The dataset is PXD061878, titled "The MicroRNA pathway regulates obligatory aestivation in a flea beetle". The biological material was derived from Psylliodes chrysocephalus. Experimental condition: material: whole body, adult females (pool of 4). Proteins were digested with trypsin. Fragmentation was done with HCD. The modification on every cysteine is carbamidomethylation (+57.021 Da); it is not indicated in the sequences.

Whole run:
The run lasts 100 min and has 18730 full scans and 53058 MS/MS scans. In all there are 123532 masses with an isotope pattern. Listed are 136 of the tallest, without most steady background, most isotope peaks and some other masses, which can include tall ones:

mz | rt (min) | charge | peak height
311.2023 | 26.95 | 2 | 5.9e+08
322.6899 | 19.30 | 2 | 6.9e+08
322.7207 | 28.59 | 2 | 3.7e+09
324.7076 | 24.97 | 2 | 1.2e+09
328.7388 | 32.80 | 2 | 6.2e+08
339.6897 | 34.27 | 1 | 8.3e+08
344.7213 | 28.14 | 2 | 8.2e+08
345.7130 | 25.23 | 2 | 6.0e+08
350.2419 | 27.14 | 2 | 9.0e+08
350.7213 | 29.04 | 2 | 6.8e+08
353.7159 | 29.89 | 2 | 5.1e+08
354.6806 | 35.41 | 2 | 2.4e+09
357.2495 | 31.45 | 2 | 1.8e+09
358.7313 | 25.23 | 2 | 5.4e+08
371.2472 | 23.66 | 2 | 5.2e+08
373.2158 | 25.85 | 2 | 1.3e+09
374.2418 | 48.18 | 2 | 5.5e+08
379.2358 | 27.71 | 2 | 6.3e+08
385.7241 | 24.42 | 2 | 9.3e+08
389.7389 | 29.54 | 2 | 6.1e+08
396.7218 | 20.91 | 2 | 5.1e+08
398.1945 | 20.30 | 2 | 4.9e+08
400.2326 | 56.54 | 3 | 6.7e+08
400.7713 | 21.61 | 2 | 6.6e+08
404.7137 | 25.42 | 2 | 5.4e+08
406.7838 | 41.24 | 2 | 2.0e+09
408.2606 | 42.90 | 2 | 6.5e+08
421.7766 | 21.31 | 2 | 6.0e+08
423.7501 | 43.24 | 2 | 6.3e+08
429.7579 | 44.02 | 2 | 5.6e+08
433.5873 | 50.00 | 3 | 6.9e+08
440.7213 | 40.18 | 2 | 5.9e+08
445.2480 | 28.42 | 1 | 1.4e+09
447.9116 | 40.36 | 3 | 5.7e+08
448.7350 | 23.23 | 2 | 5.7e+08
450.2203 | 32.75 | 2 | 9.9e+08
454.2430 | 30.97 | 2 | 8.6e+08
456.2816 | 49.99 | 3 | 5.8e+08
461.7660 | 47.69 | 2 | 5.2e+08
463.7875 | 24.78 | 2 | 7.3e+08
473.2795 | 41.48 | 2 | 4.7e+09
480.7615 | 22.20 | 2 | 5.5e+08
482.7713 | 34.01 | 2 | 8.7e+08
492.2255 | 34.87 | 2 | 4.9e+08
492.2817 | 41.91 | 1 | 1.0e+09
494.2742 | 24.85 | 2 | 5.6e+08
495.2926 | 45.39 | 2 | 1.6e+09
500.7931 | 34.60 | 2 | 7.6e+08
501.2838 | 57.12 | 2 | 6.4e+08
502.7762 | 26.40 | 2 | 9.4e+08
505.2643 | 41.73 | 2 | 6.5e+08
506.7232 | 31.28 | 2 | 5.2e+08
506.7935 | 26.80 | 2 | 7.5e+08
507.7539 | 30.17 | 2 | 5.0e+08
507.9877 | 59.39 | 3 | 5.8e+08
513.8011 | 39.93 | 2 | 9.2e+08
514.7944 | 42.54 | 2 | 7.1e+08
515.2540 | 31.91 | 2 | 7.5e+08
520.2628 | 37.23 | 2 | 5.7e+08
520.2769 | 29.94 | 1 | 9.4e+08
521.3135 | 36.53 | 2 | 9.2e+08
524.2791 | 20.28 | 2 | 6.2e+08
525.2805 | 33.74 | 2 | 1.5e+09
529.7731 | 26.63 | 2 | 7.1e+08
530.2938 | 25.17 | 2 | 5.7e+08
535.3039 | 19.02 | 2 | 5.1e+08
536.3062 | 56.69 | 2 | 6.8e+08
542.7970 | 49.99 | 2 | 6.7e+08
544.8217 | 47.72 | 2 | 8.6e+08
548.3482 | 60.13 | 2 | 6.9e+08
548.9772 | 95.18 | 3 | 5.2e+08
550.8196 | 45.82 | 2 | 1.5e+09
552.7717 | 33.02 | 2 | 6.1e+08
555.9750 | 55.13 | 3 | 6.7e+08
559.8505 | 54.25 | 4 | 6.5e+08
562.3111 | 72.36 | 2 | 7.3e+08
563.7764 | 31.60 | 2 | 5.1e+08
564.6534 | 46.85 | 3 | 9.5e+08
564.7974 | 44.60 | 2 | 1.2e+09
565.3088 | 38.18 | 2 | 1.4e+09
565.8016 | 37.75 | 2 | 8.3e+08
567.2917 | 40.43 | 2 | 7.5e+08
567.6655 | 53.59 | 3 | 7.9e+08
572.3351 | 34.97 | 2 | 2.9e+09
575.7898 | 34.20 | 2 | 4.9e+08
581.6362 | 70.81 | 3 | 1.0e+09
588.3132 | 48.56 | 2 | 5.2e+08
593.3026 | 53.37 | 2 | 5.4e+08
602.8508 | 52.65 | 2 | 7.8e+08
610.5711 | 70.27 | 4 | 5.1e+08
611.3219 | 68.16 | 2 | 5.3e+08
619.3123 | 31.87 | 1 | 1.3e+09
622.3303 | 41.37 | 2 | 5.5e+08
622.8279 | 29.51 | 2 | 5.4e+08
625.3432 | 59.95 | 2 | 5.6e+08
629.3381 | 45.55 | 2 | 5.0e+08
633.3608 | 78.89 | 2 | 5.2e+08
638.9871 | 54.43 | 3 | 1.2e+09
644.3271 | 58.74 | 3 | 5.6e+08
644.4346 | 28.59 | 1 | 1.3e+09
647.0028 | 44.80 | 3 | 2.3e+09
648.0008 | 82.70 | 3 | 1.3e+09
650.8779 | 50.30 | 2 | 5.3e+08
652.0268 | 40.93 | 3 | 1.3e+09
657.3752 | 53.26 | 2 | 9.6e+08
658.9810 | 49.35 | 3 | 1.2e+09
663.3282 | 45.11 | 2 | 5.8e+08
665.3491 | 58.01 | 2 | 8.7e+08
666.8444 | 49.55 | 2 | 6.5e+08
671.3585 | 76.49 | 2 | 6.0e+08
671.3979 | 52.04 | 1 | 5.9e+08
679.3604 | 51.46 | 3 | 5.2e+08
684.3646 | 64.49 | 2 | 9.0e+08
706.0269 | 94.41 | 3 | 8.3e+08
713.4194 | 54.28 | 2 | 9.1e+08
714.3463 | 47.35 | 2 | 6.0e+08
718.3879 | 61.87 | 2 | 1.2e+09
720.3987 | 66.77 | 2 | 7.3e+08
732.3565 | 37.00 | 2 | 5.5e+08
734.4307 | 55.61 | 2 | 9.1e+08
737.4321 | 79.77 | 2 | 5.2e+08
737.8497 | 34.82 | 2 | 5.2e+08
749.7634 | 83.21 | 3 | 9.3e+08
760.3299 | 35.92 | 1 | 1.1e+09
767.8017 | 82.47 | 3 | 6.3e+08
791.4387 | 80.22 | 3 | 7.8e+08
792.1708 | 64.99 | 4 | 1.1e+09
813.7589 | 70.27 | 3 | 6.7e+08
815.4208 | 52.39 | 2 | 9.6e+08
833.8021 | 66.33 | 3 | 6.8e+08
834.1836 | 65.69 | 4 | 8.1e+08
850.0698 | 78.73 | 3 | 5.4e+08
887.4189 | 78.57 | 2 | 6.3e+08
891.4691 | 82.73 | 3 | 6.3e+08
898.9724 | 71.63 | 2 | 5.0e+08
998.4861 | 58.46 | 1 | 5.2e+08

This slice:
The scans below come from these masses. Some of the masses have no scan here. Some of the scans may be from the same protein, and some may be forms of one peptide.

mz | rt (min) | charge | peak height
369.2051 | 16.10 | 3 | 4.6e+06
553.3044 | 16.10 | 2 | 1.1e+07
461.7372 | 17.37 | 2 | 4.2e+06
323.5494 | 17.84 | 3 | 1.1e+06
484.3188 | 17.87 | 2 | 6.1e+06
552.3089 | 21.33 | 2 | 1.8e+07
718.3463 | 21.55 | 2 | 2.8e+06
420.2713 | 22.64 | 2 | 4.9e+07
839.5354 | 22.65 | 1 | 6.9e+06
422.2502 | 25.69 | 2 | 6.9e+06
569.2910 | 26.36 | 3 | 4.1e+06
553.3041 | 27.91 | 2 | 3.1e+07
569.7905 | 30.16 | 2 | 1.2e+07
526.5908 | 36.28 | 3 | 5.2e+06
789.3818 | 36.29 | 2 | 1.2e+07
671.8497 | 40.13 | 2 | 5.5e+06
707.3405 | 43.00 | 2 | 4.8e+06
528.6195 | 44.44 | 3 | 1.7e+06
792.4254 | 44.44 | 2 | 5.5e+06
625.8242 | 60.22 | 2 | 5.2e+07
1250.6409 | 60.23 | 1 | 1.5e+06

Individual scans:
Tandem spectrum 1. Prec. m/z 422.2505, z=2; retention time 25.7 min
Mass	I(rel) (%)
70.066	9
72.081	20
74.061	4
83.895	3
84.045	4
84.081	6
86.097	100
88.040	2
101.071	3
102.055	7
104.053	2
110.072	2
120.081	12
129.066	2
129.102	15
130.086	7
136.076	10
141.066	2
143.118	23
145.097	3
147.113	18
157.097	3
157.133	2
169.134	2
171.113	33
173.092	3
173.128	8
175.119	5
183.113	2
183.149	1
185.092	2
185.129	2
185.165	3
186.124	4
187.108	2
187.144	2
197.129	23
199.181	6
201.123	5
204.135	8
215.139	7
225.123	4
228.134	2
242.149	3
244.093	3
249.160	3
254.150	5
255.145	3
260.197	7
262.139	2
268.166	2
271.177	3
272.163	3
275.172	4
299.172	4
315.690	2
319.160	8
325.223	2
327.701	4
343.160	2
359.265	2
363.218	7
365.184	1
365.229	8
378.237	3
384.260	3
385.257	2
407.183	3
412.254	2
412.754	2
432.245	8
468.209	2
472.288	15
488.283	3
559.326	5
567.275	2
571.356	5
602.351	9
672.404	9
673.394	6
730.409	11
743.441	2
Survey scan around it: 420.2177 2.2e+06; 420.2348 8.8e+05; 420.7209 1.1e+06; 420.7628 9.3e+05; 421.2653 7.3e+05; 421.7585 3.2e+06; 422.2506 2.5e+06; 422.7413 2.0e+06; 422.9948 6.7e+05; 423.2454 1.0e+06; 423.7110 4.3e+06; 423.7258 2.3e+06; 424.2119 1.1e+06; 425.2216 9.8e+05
Top hit: LNALSPTK
Probability correct: 30%
From: Uncharacterized protein (PSYICH_LOCUS6665, A0A9P0CMP3), if the peptide is right
Peak labels:
y1 147.113
y4 432.245
y7 730.409
b2 228.134
b3 299.172
b4 412.254
y1-H2O 129.102
y1-NH3 130.086
a3 271.177
a4 384.260
internal ALS-H2O 254.150
internal ALS 272.163
immonium P 70.066
immonium T 74.061
immonium K-NH3 84.081
immonium L/I 86.097

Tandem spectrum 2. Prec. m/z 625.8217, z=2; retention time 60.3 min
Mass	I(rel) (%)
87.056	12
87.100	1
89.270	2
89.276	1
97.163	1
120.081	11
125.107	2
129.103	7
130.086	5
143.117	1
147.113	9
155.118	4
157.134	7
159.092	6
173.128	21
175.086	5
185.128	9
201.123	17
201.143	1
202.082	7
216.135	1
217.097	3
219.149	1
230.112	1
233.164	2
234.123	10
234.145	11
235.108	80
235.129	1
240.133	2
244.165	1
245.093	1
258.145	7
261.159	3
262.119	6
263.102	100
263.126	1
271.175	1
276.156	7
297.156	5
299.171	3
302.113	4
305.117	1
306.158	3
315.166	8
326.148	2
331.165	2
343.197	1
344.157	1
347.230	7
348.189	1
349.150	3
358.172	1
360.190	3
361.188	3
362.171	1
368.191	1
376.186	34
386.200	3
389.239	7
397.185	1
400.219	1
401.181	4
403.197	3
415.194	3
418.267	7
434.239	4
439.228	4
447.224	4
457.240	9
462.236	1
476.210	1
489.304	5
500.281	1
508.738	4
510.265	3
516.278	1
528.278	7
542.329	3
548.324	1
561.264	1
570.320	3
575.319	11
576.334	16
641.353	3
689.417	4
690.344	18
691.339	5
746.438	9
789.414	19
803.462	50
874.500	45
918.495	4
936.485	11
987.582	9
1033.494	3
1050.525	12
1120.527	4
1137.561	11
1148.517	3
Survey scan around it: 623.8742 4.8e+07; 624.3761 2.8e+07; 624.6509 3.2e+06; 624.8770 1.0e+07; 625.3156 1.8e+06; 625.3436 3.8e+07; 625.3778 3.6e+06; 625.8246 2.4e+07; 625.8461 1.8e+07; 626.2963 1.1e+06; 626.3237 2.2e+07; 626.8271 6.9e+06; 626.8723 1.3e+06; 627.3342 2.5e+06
Top hit: LSNFVDWIEK
Probability correct: 99%
From: Peptidase S1 domain-containing protein (PSYICH_LOCUS6368, A0A9P0CR72)
Peak labels:
y1 147.113
y2 276.156
y3 389.239
y4 575.319
y5 690.344
y6 789.414
y7 936.485
y8 1050.525
y9 1137.561
b2 201.123
b3 315.166
b4 462.236
y1-H2O 129.103
y1-NH3 130.086
y2-H2O 258.145
y8-NH3 1033.494
y9-NH3 1120.527
b3-H2O 297.156
a2 173.128
a4 434.239
internal SNF 349.150
internal NFV 361.188
internal FVD 362.171
internal VDW 401.181
internal NFVD 476.210
immonium N 87.056
immonium F 120.081
immonium W 159.092
Looks chimeric with: DFLAGGISAAISK, charge 2, m/z 625.34; its peaks: y2 234.145, b2 263.102, y3 347.230, b3 376.186, y4 418.267, b4 447.224, y5 489.304, b6 561.264, y6 576.334, y7 689.417, y8 746.438, y9 803.462, y10 874.500, y11 987.582

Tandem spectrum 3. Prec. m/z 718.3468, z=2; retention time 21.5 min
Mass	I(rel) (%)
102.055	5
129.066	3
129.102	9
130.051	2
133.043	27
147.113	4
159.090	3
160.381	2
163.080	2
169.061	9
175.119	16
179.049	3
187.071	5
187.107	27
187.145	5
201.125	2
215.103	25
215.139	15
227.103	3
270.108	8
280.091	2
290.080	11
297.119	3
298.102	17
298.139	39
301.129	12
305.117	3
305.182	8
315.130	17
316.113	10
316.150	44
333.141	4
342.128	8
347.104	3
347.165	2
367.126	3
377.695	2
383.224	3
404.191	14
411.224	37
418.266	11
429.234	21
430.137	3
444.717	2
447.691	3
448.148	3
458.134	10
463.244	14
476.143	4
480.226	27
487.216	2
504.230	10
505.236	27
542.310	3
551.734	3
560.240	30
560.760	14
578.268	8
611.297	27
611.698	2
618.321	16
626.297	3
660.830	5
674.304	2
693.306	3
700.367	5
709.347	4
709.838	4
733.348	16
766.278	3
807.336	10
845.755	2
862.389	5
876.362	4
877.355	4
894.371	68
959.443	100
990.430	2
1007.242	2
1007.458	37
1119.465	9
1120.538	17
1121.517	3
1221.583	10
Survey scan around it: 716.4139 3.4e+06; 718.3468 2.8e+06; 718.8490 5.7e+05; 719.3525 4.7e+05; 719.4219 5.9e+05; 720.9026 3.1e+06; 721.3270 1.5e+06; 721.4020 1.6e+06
Top hit: DVTLISNDDCRK
Probability correct: 99%
From: Peptidase S1 domain-containing protein (PSYICH_LOCUS6368, A0A9P0CR72)
Peak labels:
y1 147.113
y3 463.244
y4 578.268
y5 693.306
y6 807.336
y7 894.371
y7++ 447.691
y8 1007.458
y8++ 504.230
y9 1120.538
y10 1221.583
y10++ 611.297
y11++ 660.830
b2 215.103
b3 316.150
b4 429.234
b5 542.310
y1-H2O 129.102
y7-H2O 876.362
y7-NH3 877.355
y8-NH3 990.430
b3-H2O 298.139
b4-H2O 411.224
a2 187.107
parent-H2O++ 709.347
parent-NH3++ 709.838
internal TL-CO 187.145
internal VT 201.125
internal TL 215.139
immonium C(cam) 133.043

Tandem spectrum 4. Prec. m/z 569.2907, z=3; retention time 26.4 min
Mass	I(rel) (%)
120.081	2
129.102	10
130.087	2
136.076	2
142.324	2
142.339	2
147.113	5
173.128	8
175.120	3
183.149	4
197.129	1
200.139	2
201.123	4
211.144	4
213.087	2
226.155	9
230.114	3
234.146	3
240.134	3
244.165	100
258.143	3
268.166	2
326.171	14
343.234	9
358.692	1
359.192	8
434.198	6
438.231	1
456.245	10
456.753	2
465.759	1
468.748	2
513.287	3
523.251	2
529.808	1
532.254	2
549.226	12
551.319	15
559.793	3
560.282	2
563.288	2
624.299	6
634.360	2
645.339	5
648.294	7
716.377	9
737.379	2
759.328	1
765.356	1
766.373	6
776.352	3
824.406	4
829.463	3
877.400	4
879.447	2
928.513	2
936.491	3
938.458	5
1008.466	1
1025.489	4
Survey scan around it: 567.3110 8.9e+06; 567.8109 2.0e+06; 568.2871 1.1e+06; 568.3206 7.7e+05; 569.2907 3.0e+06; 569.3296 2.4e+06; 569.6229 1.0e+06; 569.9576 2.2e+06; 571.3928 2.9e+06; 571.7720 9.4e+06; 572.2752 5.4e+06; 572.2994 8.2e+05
Top hit: KTCAAIALTQVDSGDR
Probability correct: 99%
From: 60S ribosomal protein L7a (PSYICH_LOCUS13198, A0A9P0D8N5)
Peak labels:
y1 175.120
y4 434.198
y5 549.226
y6 648.294
y7 776.352
y8 877.400
b5 532.254
b6 645.339
b7 716.377
b7++ 358.692
b8 829.463
b9++ 465.759
b15++ 766.373
y7-NH3 759.328
b9-H2O++ 456.753
parent-H2O+++ 563.288
Looks chimeric with: LSNSLTFNDK, charge 2, m/z 569.79; its peaks: y1 147.113, b2 201.123, y4 523.251, y5 624.299, y6 737.379, y8 938.458, y9 1025.489

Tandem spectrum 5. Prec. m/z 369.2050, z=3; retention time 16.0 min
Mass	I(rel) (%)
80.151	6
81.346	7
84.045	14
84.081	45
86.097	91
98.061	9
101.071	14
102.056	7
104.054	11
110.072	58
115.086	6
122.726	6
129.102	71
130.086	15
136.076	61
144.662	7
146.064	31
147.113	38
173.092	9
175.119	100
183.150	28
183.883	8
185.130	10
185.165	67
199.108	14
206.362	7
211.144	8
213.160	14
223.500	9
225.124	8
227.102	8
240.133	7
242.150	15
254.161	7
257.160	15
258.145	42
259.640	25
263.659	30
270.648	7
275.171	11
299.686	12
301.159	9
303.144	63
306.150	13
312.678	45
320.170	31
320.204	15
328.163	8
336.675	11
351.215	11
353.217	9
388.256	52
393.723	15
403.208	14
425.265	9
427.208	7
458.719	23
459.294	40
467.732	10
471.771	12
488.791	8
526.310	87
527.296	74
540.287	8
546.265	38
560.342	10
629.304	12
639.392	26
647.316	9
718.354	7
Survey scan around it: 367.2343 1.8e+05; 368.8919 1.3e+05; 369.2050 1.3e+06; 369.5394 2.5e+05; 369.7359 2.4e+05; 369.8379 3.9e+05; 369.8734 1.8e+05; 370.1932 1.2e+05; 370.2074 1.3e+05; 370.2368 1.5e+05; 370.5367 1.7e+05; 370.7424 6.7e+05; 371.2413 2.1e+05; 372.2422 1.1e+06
Top hit: YRPETALQK
Probability correct: 99%
From: 60S ribosomal protein L7a (PSYICH_LOCUS13198, A0A9P0D8N5)
Peak labels:
y1 147.113
y2 275.171
y3 388.256
y4 459.294
y5 560.342
y7++ 393.723
y8++ 471.771
b2 320.170
b4 546.265
b5 647.316
b6 718.354
y1-H2O 129.102
y1-NH3 130.086
y2-H2O 257.160
y2-NH3 258.145
y6-NH3++ 336.675
b2-NH3 303.144
b5-H2O 629.304
immonium E-H2O 84.045
immonium K-NH3 84.081
immonium L/I 86.097
immonium Q 101.071
immonium E 102.056
immonium Y 136.076

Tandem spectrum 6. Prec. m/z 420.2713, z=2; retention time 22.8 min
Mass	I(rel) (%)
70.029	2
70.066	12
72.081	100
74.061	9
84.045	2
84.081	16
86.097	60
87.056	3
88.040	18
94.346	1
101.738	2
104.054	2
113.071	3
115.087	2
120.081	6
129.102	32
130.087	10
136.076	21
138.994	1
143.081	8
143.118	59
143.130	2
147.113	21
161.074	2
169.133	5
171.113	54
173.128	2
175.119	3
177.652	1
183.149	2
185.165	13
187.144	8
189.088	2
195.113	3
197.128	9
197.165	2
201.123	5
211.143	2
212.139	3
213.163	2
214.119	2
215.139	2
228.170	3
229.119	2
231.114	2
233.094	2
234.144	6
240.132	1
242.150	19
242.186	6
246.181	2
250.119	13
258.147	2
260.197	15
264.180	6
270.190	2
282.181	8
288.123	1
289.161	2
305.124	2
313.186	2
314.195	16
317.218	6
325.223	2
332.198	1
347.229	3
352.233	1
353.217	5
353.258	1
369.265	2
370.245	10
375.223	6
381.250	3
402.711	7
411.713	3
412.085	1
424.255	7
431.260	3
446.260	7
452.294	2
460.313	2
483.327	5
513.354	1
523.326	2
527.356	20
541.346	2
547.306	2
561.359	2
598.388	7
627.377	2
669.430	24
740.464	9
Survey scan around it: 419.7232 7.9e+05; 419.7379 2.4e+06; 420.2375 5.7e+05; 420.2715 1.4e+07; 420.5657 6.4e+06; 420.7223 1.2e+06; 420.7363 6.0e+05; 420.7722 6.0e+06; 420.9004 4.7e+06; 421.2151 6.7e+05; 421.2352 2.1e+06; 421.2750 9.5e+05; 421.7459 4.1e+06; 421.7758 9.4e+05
Top hit: VAAAPLAVK
Probability correct: 99%
From: 60S ribosomal protein L7a (PSYICH_LOCUS13198, A0A9P0D8N5)
Peak labels:
y1 147.113
y2 246.181
y3 317.218
y5 527.356
y5++ 264.180
y6 598.388
y7 669.430
y8 740.464
b2 171.113
b3 242.150
b4 313.186
b6 523.326
y1-H2O 129.102
y1-NH3 130.087
y2-H2O 228.170
a2 143.118
internal AA-CO 115.087
internal AA 143.081
internal PL-CO 183.149
internal PL 211.143
internal AAA 214.119
internal AAP 240.132
internal APL 282.181
internal AAPL 353.217
internal PLAV 381.250
immonium P 70.066
immonium V 72.081
immonium K-NH3 84.081
immonium L/I 86.097

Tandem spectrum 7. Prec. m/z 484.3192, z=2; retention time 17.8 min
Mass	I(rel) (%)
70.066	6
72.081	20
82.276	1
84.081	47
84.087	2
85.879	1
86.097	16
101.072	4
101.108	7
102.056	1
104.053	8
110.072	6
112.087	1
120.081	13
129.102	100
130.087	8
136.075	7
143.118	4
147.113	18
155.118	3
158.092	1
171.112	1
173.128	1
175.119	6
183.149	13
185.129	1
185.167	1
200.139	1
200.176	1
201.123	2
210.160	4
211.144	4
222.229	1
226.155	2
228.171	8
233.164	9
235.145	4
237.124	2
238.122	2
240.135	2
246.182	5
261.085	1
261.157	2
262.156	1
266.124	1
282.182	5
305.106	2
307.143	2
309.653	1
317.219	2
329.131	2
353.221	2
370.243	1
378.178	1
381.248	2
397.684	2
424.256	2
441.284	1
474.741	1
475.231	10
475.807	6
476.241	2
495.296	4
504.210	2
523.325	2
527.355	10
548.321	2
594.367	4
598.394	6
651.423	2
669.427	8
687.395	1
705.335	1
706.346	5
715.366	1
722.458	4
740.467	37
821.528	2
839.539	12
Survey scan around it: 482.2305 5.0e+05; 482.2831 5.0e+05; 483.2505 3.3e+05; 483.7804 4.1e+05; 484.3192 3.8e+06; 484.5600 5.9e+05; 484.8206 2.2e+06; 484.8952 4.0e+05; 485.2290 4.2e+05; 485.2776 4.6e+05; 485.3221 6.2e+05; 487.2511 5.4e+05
Compared with scan 6, this peptide measures about 128.10 Da heavier. Shared peaks include that scan's y1, y2, y3, y5, y6, y7 and y8. Shifted by that mass: that scan's b3 to 370.243 (b4 here), b4 to 441.284 (b5 here), b6 to 651.423 (b7 here).
Top hit: KVAAAPLAVK
Probability correct: 99%
From: 60S ribosomal protein L7a (PSYICH_LOCUS13198, A0A9P0D8N5)
Peak labels:
y1 147.113
y2 246.182
y3 317.219
y5 527.355
y6 598.394
y7 669.427
y8 740.467
y9 839.539
b2 228.171
b4 370.243
b5 441.284
b7 651.423
b8 722.458
b9 821.528
y1-H2O 129.102
y1-NH3 130.087
b2-H2O 210.160
b2-NH3 211.144
b3-NH3 282.182
b4-NH3 353.221
b5-NH3 424.256
b6-NH3++ 261.157
a1 101.108
a2 200.176
parent-NH3++ 475.807
internal VA-CO 143.118
internal VA 171.112
internal LA 185.129
internal AAP 240.135
internal PLAV 381.248
immonium P 70.066
immonium V 72.081
immonium K-NH3 84.081
immonium L/I 86.097

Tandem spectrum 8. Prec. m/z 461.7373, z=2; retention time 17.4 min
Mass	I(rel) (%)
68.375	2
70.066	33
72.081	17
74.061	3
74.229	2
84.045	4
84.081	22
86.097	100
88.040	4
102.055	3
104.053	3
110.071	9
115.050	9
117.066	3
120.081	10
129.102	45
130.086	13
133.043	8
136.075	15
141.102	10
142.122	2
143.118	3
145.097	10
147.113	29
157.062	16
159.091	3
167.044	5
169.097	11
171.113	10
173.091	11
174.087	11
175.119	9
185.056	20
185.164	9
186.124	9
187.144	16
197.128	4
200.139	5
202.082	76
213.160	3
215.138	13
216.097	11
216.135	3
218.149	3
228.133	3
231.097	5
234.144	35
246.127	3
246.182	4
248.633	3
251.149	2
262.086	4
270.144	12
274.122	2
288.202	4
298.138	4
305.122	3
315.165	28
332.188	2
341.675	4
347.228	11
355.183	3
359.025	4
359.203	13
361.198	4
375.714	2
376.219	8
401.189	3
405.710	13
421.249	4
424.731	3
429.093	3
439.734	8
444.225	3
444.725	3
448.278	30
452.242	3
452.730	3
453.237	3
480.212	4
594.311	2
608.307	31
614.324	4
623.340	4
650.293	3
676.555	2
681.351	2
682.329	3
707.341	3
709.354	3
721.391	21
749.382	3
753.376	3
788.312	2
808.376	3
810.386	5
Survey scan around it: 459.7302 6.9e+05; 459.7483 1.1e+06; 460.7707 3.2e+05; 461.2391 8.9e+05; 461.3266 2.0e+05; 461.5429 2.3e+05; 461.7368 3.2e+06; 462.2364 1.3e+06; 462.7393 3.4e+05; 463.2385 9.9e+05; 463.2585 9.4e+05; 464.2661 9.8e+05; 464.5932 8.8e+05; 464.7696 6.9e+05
Top hit: SNLCTLSK
Probability correct: 50%
Other possibilities: SNICTLSK [50%]
From: Peptidase S1 domain-containing protein (PSYICH_LOCUS6368, A0A9P0CR72)
Peak labels, assuming the first:
y1 147.113
y2 234.144
y3 347.228
y4 448.278
y5 608.307
y6 721.391
y6++ 361.198
b2 202.082
b3 315.165
y1-H2O 129.102
y1-NH3 130.086
y2-H2O 216.135
b2-NH3 185.056
b3-NH3 298.138
a2 174.087
parent-H2O++ 452.730
internal TL-CO 187.144
internal TL-H2O 197.128
internal NL-CO 200.139
internal TL 215.138
internal NL 228.133
internal LC-CO 246.127
internal CT 262.086
internal LC 274.122
immonium T 74.061
immonium K-NH3 84.081
immonium L/I 86.097
immonium C(cam) 133.043

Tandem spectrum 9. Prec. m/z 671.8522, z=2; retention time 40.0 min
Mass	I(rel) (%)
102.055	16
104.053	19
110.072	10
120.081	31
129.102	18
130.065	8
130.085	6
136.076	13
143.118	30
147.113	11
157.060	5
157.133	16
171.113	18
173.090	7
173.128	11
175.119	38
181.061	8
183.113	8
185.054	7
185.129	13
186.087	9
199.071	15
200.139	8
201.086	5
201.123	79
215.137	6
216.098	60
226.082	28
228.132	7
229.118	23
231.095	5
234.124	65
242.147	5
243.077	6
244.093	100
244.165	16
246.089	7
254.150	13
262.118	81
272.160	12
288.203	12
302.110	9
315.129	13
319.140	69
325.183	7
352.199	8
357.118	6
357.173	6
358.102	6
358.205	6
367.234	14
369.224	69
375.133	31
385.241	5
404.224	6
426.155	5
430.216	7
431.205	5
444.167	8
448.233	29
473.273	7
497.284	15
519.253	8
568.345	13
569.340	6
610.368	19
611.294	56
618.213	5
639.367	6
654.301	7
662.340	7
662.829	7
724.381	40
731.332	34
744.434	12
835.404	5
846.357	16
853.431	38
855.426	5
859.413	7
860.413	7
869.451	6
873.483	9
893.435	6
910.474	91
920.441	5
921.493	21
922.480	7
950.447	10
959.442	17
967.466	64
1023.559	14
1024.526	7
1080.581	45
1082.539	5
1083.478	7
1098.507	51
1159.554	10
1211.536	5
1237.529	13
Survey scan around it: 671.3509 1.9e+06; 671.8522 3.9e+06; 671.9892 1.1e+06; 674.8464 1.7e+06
Top hit: NFGIGQDIQPPR picked at isotope +1
Probability correct: 99%
From: 60S ribosomal protein L7a (PSYICH_LOCUS13198, A0A9P0D8N5)
Peak labels:
y1 175.119
y3 369.224
y4 497.284
y5 610.368
y8 910.474
y9 1023.559
y10 1080.581
b2 262.118
b3 319.140
y3-NH3 352.199
b3-NH3 302.110
a2 234.124
parent-H2O++ 662.340
parent-NH3++ 662.829
immonium F 120.081

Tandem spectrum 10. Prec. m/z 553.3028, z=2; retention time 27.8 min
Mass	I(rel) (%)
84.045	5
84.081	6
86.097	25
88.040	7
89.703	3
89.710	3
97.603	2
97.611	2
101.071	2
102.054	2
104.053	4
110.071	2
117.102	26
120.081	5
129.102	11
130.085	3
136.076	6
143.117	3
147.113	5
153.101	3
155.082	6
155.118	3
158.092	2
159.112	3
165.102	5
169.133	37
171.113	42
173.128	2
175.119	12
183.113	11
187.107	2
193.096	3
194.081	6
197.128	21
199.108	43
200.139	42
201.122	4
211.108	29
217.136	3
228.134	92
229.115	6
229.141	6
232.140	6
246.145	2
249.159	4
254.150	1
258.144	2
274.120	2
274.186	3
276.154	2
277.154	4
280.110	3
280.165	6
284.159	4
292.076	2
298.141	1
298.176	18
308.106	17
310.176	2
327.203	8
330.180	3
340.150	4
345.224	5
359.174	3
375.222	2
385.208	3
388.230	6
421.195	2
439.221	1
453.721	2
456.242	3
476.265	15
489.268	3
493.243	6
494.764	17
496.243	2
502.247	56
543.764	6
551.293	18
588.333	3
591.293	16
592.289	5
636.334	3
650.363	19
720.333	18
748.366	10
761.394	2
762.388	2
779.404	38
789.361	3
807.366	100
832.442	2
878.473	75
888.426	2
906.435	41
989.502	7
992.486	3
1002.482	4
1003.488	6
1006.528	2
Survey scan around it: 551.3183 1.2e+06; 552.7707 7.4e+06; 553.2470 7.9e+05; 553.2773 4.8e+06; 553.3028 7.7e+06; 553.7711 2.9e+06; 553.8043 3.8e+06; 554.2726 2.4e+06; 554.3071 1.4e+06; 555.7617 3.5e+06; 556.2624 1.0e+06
Top hit: VQVEVYNVR
Probability correct: 99%
From: Ubiquitin-like domain-containing protein (PSYICH_LOCUS4373, A0A9P0CIX8)
Peak labels:
y1 175.119
y2 274.186
y3 388.230
y4 551.293
y4++ 276.154
y5 650.363
y6 779.404
y7 878.473
y8 1006.528
b2 228.134
b3 327.203
b4 456.242
y1-NH3 158.092
y6-H2O 761.394
y8-NH3 989.502
y8-H2O++ 494.764
b2-NH3 211.108
b3-NH3 310.176
b4-NH3 439.221
a2 200.139
immonium E-H2O 84.045
immonium Q 101.071
immonium E 102.054
immonium Y 136.076
Looks chimeric with: TPVSEDMLGR, charge 2, m/z 552.77; its peaks: b2 199.108, y2 232.140, b3 298.176, y3 345.224, b4 385.208, y4 476.265, y5 591.293, y6 720.333, y7 807.366, y8 906.435, y9 1003.488

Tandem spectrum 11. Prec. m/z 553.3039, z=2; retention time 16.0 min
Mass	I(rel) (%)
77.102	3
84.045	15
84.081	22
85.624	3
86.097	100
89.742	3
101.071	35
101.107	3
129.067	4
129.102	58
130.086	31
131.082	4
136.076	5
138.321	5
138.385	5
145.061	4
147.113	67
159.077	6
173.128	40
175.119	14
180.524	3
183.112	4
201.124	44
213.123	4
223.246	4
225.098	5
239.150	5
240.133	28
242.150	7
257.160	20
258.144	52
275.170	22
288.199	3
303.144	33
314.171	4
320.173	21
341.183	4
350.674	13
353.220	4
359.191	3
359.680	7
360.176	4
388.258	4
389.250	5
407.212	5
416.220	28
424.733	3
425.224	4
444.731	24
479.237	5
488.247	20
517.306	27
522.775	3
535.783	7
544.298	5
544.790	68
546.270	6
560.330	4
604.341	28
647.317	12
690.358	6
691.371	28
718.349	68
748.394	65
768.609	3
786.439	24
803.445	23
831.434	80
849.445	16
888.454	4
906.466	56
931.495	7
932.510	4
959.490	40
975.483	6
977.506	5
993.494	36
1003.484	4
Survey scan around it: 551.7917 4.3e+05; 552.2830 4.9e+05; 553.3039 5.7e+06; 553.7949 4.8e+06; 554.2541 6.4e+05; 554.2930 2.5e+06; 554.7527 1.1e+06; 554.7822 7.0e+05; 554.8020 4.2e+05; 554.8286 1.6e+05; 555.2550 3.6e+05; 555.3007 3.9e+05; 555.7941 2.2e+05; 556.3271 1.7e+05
Same neutral mass as scan 5, in a different charge state and at about the same time. Recurring here: scan 5's b2, b4, b5, b6, y1, y2, y3 and y5.
Top hit: YRPETALQK
Probability correct: 99%
From: 60S ribosomal protein L7a (PSYICH_LOCUS13198, A0A9P0D8N5)
Peak labels:
y1 147.113
y2 275.170
y3 388.258
y5 560.330
y7 786.439
b2 320.173
b4 546.270
b5 647.317
b6 718.349
b6++ 359.680
b7 831.434
b7++ 416.220
b8 959.490
y1-H2O 129.102
y1-NH3 130.086
y2-H2O 257.160
y2-NH3 258.144
b2-NH3 303.144
b6-H2O++ 350.674
b7-H2O++ 407.212
a6 690.358
a7 803.445
a8 931.495
parent-H2O++ 544.298
parent-NH3++ 544.790
internal LQ 242.150
immonium E-H2O 84.045
immonium K-NH3 84.081
immonium L/I 86.097
immonium Q 101.071
immonium K 101.107
immonium Y 136.076

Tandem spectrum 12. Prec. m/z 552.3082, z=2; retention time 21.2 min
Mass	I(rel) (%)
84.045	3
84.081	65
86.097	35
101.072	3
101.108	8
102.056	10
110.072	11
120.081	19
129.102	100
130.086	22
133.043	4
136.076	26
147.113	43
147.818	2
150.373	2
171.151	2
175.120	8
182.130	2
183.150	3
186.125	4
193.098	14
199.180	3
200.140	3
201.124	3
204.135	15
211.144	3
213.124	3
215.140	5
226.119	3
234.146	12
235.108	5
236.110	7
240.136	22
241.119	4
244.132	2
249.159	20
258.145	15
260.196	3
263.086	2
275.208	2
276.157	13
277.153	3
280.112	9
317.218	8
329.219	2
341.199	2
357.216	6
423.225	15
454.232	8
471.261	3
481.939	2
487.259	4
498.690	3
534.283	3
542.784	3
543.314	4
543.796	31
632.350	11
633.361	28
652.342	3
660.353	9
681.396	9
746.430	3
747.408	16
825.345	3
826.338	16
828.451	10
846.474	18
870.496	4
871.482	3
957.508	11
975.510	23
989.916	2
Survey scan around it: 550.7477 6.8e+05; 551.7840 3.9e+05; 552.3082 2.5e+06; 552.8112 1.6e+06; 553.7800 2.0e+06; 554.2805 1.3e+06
Top hit: KEVNPLFEK
Probability correct: 99%
From: 60S ribosomal protein L7a (PSYICH_LOCUS13198, A0A9P0D8N5)
Peak labels:
y1 147.113
y2 276.157
y3 423.225
y5 633.361
y6 747.408
y7 846.474
y8 975.510
b2 258.145
b3 357.216
b4 471.261
b6 681.396
b6++ 341.199
b7 828.451
b8 957.508
y1-H2O 129.102
y1-NH3 130.086
b2-H2O 240.136
b2-NH3 241.119
b4-NH3 454.232
a1 101.108
a3 329.219
parent-NH3++ 543.796
internal PL-CO 183.150
internal PL 211.144
internal PLFE 487.259
immonium E-H2O 84.045
immonium K-NH3 84.081
immonium L/I 86.097
immonium E 102.056
immonium F 120.081

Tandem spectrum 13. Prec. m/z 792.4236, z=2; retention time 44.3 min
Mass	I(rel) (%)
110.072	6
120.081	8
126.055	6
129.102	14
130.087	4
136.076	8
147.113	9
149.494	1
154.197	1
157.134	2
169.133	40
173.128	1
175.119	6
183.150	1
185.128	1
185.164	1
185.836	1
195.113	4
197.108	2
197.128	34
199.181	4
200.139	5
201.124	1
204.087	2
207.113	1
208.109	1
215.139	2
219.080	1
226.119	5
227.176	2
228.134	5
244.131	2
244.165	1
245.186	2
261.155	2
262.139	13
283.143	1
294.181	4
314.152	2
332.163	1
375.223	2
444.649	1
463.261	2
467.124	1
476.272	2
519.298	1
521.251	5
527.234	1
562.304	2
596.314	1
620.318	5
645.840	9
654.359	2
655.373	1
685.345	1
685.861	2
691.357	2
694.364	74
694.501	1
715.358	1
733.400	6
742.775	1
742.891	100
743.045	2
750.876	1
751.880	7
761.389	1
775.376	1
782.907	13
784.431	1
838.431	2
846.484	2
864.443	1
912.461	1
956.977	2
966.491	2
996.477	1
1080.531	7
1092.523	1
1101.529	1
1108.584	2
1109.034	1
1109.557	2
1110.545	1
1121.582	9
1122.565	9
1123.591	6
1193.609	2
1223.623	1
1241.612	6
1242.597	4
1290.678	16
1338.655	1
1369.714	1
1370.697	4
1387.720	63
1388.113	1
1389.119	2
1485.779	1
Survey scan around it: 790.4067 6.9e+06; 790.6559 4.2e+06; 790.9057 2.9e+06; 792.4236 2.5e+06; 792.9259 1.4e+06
Top hit: VPPPINQFSQTIDK
Probability correct: 99%
From: 60S ribosomal protein L7a (PSYICH_LOCUS13198, A0A9P0D8N5)
Peak labels:
y1 147.113
y2 262.139
y3 375.223
y4 476.272
y6 691.357
y7 838.431
y8 966.491
y9 1080.531
y10 1193.609
y11 1290.678
y11++ 645.840
y12 1387.720
y12++ 694.364
y13++ 742.891
b2 197.128
b3 294.181
b10 1108.584
y1-H2O 129.102
y1-NH3 130.087
y2-H2O 244.131
y12-H2O 1369.714
y12-NH3 1370.697
a2 169.133
internal PP 195.113
internal IN-CO 200.139
internal TI 215.139
internal IN 228.134
immonium F 120.081

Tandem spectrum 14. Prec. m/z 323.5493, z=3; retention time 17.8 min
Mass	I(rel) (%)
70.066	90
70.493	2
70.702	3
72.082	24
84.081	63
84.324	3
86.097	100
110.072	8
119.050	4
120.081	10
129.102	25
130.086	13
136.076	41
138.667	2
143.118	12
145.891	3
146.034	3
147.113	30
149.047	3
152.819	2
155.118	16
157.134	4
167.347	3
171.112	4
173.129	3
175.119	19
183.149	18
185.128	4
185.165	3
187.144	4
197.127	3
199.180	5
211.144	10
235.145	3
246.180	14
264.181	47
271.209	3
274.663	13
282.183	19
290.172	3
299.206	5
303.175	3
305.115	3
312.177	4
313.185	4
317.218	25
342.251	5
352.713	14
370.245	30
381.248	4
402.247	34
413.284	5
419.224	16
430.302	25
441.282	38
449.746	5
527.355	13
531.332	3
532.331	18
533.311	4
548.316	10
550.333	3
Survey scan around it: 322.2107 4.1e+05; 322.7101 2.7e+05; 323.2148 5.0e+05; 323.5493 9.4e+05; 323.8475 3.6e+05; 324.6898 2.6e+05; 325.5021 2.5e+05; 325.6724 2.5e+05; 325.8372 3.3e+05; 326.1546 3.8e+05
Top hit: KVAAAPLAVK picked at isotope +1
Probability correct: 99%
From: 60S ribosomal protein L7a (PSYICH_LOCUS13198, A0A9P0D8N5)
Peak labels:
y1 147.113
y2 246.180
y3 317.218
y4 430.302
y5 527.355
y5++ 264.181
b3 299.206
b4 370.245
b5 441.282
y1-H2O 129.102
y1-NH3 130.086
b2-NH3 211.144
b3-NH3 282.183
a4 342.251
a5 413.284
internal VA-CO 143.118
internal LA-CO 157.134
internal VA 171.112
internal LA 185.128
internal VAAA 313.185
internal PLAV 381.248
immonium P 70.066
immonium V 72.082
immonium K-NH3 84.081
immonium L/I 86.097

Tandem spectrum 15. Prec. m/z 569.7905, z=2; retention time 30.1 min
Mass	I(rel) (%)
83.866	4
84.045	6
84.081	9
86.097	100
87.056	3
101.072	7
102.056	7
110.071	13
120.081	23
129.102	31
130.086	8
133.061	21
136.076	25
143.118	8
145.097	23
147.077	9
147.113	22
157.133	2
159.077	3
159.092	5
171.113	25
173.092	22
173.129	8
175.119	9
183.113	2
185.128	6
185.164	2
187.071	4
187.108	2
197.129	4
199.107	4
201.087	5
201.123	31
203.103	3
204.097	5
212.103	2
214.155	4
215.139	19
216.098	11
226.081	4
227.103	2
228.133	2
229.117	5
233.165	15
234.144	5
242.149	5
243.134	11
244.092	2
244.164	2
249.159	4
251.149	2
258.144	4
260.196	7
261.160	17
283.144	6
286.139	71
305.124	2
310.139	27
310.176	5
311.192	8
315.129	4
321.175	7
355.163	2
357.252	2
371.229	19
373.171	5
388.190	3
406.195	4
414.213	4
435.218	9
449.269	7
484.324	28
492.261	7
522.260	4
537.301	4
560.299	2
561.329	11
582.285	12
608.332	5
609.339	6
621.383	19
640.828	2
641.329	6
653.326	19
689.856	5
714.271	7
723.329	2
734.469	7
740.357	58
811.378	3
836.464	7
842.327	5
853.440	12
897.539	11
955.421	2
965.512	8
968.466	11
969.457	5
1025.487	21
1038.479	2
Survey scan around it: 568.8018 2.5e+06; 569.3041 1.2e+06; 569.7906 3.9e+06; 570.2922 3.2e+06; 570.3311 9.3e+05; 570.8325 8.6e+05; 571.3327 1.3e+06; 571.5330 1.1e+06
Top hit: LGDISAFNSSK
Probability correct: 99%
From: Ubiquitin-like domain-containing protein (PSYICH_LOCUS4373, A0A9P0CIX8)
Peak labels:
y1 147.113
y2 234.144
y3 321.175
y4 435.218
y5 582.285
y6 653.326
y7 740.357
y8 853.440
y9 968.466
y10 1025.487
b2 171.113
b3 286.139
y1-H2O 129.102
y1-NH3 130.086
y7-NH3 723.329
a2 143.118
a3 258.144
internal GDIS 373.171
immonium K-NH3 84.081
immonium L/I 86.097
immonium N 87.056
immonium F 120.081

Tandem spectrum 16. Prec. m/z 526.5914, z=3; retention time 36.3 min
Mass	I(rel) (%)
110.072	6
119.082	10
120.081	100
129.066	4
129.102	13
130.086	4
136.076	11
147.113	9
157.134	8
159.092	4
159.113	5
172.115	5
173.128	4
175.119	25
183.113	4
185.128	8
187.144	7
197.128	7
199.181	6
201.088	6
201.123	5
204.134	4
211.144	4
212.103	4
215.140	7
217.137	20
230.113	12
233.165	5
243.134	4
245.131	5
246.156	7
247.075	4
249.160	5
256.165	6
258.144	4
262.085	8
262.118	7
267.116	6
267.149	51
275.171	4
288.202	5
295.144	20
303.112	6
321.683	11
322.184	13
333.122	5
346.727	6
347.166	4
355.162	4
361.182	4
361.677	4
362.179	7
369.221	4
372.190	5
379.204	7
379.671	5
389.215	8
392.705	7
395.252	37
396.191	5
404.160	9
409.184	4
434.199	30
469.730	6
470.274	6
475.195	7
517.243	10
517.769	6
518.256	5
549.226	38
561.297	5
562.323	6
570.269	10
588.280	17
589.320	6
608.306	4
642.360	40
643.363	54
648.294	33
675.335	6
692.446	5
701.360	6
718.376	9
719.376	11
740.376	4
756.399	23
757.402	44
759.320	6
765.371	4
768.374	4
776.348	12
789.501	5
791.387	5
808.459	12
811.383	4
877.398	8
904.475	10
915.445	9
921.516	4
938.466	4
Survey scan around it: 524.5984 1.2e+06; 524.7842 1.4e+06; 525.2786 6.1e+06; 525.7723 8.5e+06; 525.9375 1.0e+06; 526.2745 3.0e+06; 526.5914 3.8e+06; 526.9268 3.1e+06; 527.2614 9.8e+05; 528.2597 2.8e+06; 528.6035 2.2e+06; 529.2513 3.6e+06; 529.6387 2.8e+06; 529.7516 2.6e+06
Relative to scan 4, the neutral mass is about 128.10 Da lighter. Recurring here: that scan's y1, y4, y5, y6, y7 and y8. Shifted by that mass: that scan's b5 to 404.160 (b4 here), b6 to 517.243 (b5 here), b7 to 588.280 (b6 here), b8 to 701.360 (b7 here).
Top hit: TCAAIALTQVDSGDR
Probability correct: 99%
From: 60S ribosomal protein L7a (PSYICH_LOCUS13198, A0A9P0D8N5)
Peak labels:
y1 175.119
y3 347.166
y4 434.199
y5 549.226
y6 648.294
y7 776.348
y8 877.398
b2 262.085
b3 333.122
b4 404.160
b5 517.243
b6 588.280
b7 701.360
y7-NH3 759.320
y7-H2O++ 379.671
b6-H2O 570.269
internal AAI 256.165
internal CAA 303.112

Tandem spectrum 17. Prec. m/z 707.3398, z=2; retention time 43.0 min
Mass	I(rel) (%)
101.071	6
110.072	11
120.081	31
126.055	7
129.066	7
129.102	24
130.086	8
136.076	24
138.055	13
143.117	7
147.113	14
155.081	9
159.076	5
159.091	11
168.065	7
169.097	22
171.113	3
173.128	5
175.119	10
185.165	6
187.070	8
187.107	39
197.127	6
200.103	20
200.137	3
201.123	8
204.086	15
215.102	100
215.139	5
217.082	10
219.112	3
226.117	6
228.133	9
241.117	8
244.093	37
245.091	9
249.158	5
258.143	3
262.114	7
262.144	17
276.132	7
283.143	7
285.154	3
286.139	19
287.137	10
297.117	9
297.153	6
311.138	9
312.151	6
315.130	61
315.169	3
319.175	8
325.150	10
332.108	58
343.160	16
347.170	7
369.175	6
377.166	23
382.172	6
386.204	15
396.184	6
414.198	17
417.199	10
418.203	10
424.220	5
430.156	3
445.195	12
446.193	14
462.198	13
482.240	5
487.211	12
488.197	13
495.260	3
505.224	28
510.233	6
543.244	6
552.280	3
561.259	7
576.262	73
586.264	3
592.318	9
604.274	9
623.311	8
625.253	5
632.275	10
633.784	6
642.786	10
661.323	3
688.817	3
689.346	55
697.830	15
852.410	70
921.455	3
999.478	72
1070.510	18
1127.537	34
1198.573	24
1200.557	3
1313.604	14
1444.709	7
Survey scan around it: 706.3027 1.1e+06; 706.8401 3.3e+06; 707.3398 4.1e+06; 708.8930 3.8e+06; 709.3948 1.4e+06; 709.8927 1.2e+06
Top hit: VDAGAFYLAQDDK picked at isotope +1
Probability correct: 99%
From: Peptidase S1 domain-containing protein (PSYICH_LOCUS6368, A0A9P0CR72)
Peak labels:
y1 147.113
y3 377.166
y4 505.224
y5 576.262
y6 689.346
y7 852.410
y8 999.478
y9 1070.510
y10 1127.537
y11 1198.573
y12 1313.604
b2 215.102
b3 286.139
b4 343.160
b5 414.198
y1-H2O 129.102
y1-NH3 130.086
y4-H2O 487.211
y4-NH3 488.197
b4-H2O 325.150
b5-H2O 396.184
a2 187.107
a3 258.143
a5 386.204
parent-H2O++ 697.830
internal AG 129.066
internal DA-CO 159.076
internal DA 187.070
internal AQ 200.103
internal AF 219.112
internal QD 244.093
internal GAF 276.132
internal FY-CO 283.143
internal FY 311.138
internal AQD 315.130
internal AGAF 347.170
internal FYL 424.220
internal AQDD 430.156
internal AFYL 495.260
immonium Q 101.071
immonium F 120.081
immonium Y 136.076

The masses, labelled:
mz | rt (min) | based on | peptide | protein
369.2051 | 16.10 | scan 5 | YRPETALQK | 60S ribosomal protein L7a (A0A9P0D8N5)
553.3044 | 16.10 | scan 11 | YRPETALQK | 60S ribosomal protein L7a (A0A9P0D8N5)
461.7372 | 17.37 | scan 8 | SNLCTLSK (I or L uncertain) | Peptidase S1 domain-containing protein (A0A9P0CR72)
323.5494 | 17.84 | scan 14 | KVAAAPLAVK picked at isotope +1 | 60S ribosomal protein L7a (A0A9P0D8N5)
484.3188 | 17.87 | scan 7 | KVAAAPLAVK | 60S ribosomal protein L7a (A0A9P0D8N5)
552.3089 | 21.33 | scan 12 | KEVNPLFEK | 60S ribosomal protein L7a (A0A9P0D8N5)
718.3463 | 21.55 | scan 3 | DVTLISNDDCRK | Peptidase S1 domain-containing protein (A0A9P0CR72)
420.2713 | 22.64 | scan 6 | VAAAPLAVK | 60S ribosomal protein L7a (A0A9P0D8N5)
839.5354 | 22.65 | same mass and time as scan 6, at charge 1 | VAAAPLAVK | 60S ribosomal protein L7a (A0A9P0D8N5)
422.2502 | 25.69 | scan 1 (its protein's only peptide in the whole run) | LNALSPTK (only a guess) | Uncharacterized protein (A0A9P0CMP3), if the peptide is right (rests on one peptide)
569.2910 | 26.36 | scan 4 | KTCAAIALTQVDSGDR | 60S ribosomal protein L7a (A0A9P0D8N5)
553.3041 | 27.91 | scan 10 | VQVEVYNVR | Ubiquitin-like domain-containing protein (A0A9P0CIX8)
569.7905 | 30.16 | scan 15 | LGDISAFNSSK | Ubiquitin-like domain-containing protein (A0A9P0CIX8)
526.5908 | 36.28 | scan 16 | TCAAIALTQVDSGDR | 60S ribosomal protein L7a (A0A9P0D8N5)
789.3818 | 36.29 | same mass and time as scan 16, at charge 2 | TCAAIALTQVDSGDR | 60S ribosomal protein L7a (A0A9P0D8N5)
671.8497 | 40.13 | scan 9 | NFGIGQDIQPPR picked at isotope +1 | 60S ribosomal protein L7a (A0A9P0D8N5)
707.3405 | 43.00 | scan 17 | VDAGAFYLAQDDK picked at isotope +1 | Peptidase S1 domain-containing protein (A0A9P0CR72)
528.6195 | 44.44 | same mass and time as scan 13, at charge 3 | VPPPINQFSQTIDK | 60S ribosomal protein L7a (A0A9P0D8N5)
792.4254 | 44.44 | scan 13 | VPPPINQFSQTIDK | 60S ribosomal protein L7a (A0A9P0D8N5)
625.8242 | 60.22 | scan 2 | LSNFVDWIEK | Peptidase S1 domain-containing protein (A0A9P0CR72)
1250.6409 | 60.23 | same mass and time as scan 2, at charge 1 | LSNFVDWIEK | Peptidase S1 domain-containing protein (A0A9P0CR72)

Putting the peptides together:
- Scans 2, 3, 8 and 17: 4 peptides of Peptidase S1 domain-containing protein (PSYICH_LOCUS6368, A0A9P0CR72). These scans cover residues 84-96, 172-183, 200-207 and 249-258 of its 264 residues.
- Scans 4, 5, 6, 7, 9, 11, 12, 13, 14 and 16: 8 peptides of 60S ribosomal protein L7a (PSYICH_LOCUS13198, A0A9P0D8N5). These scans cover residues 13-22, 28-36, 40-51, 78-91, 104-112 and 199-214 of its 268 residues.
- Scans 10 and 15: 2 peptides of Ubiquitin-like domain-containing protein (PSYICH_LOCUS4373, A0A9P0CIX8). These scans cover residues 2-10 and 14-24 of its 298 residues.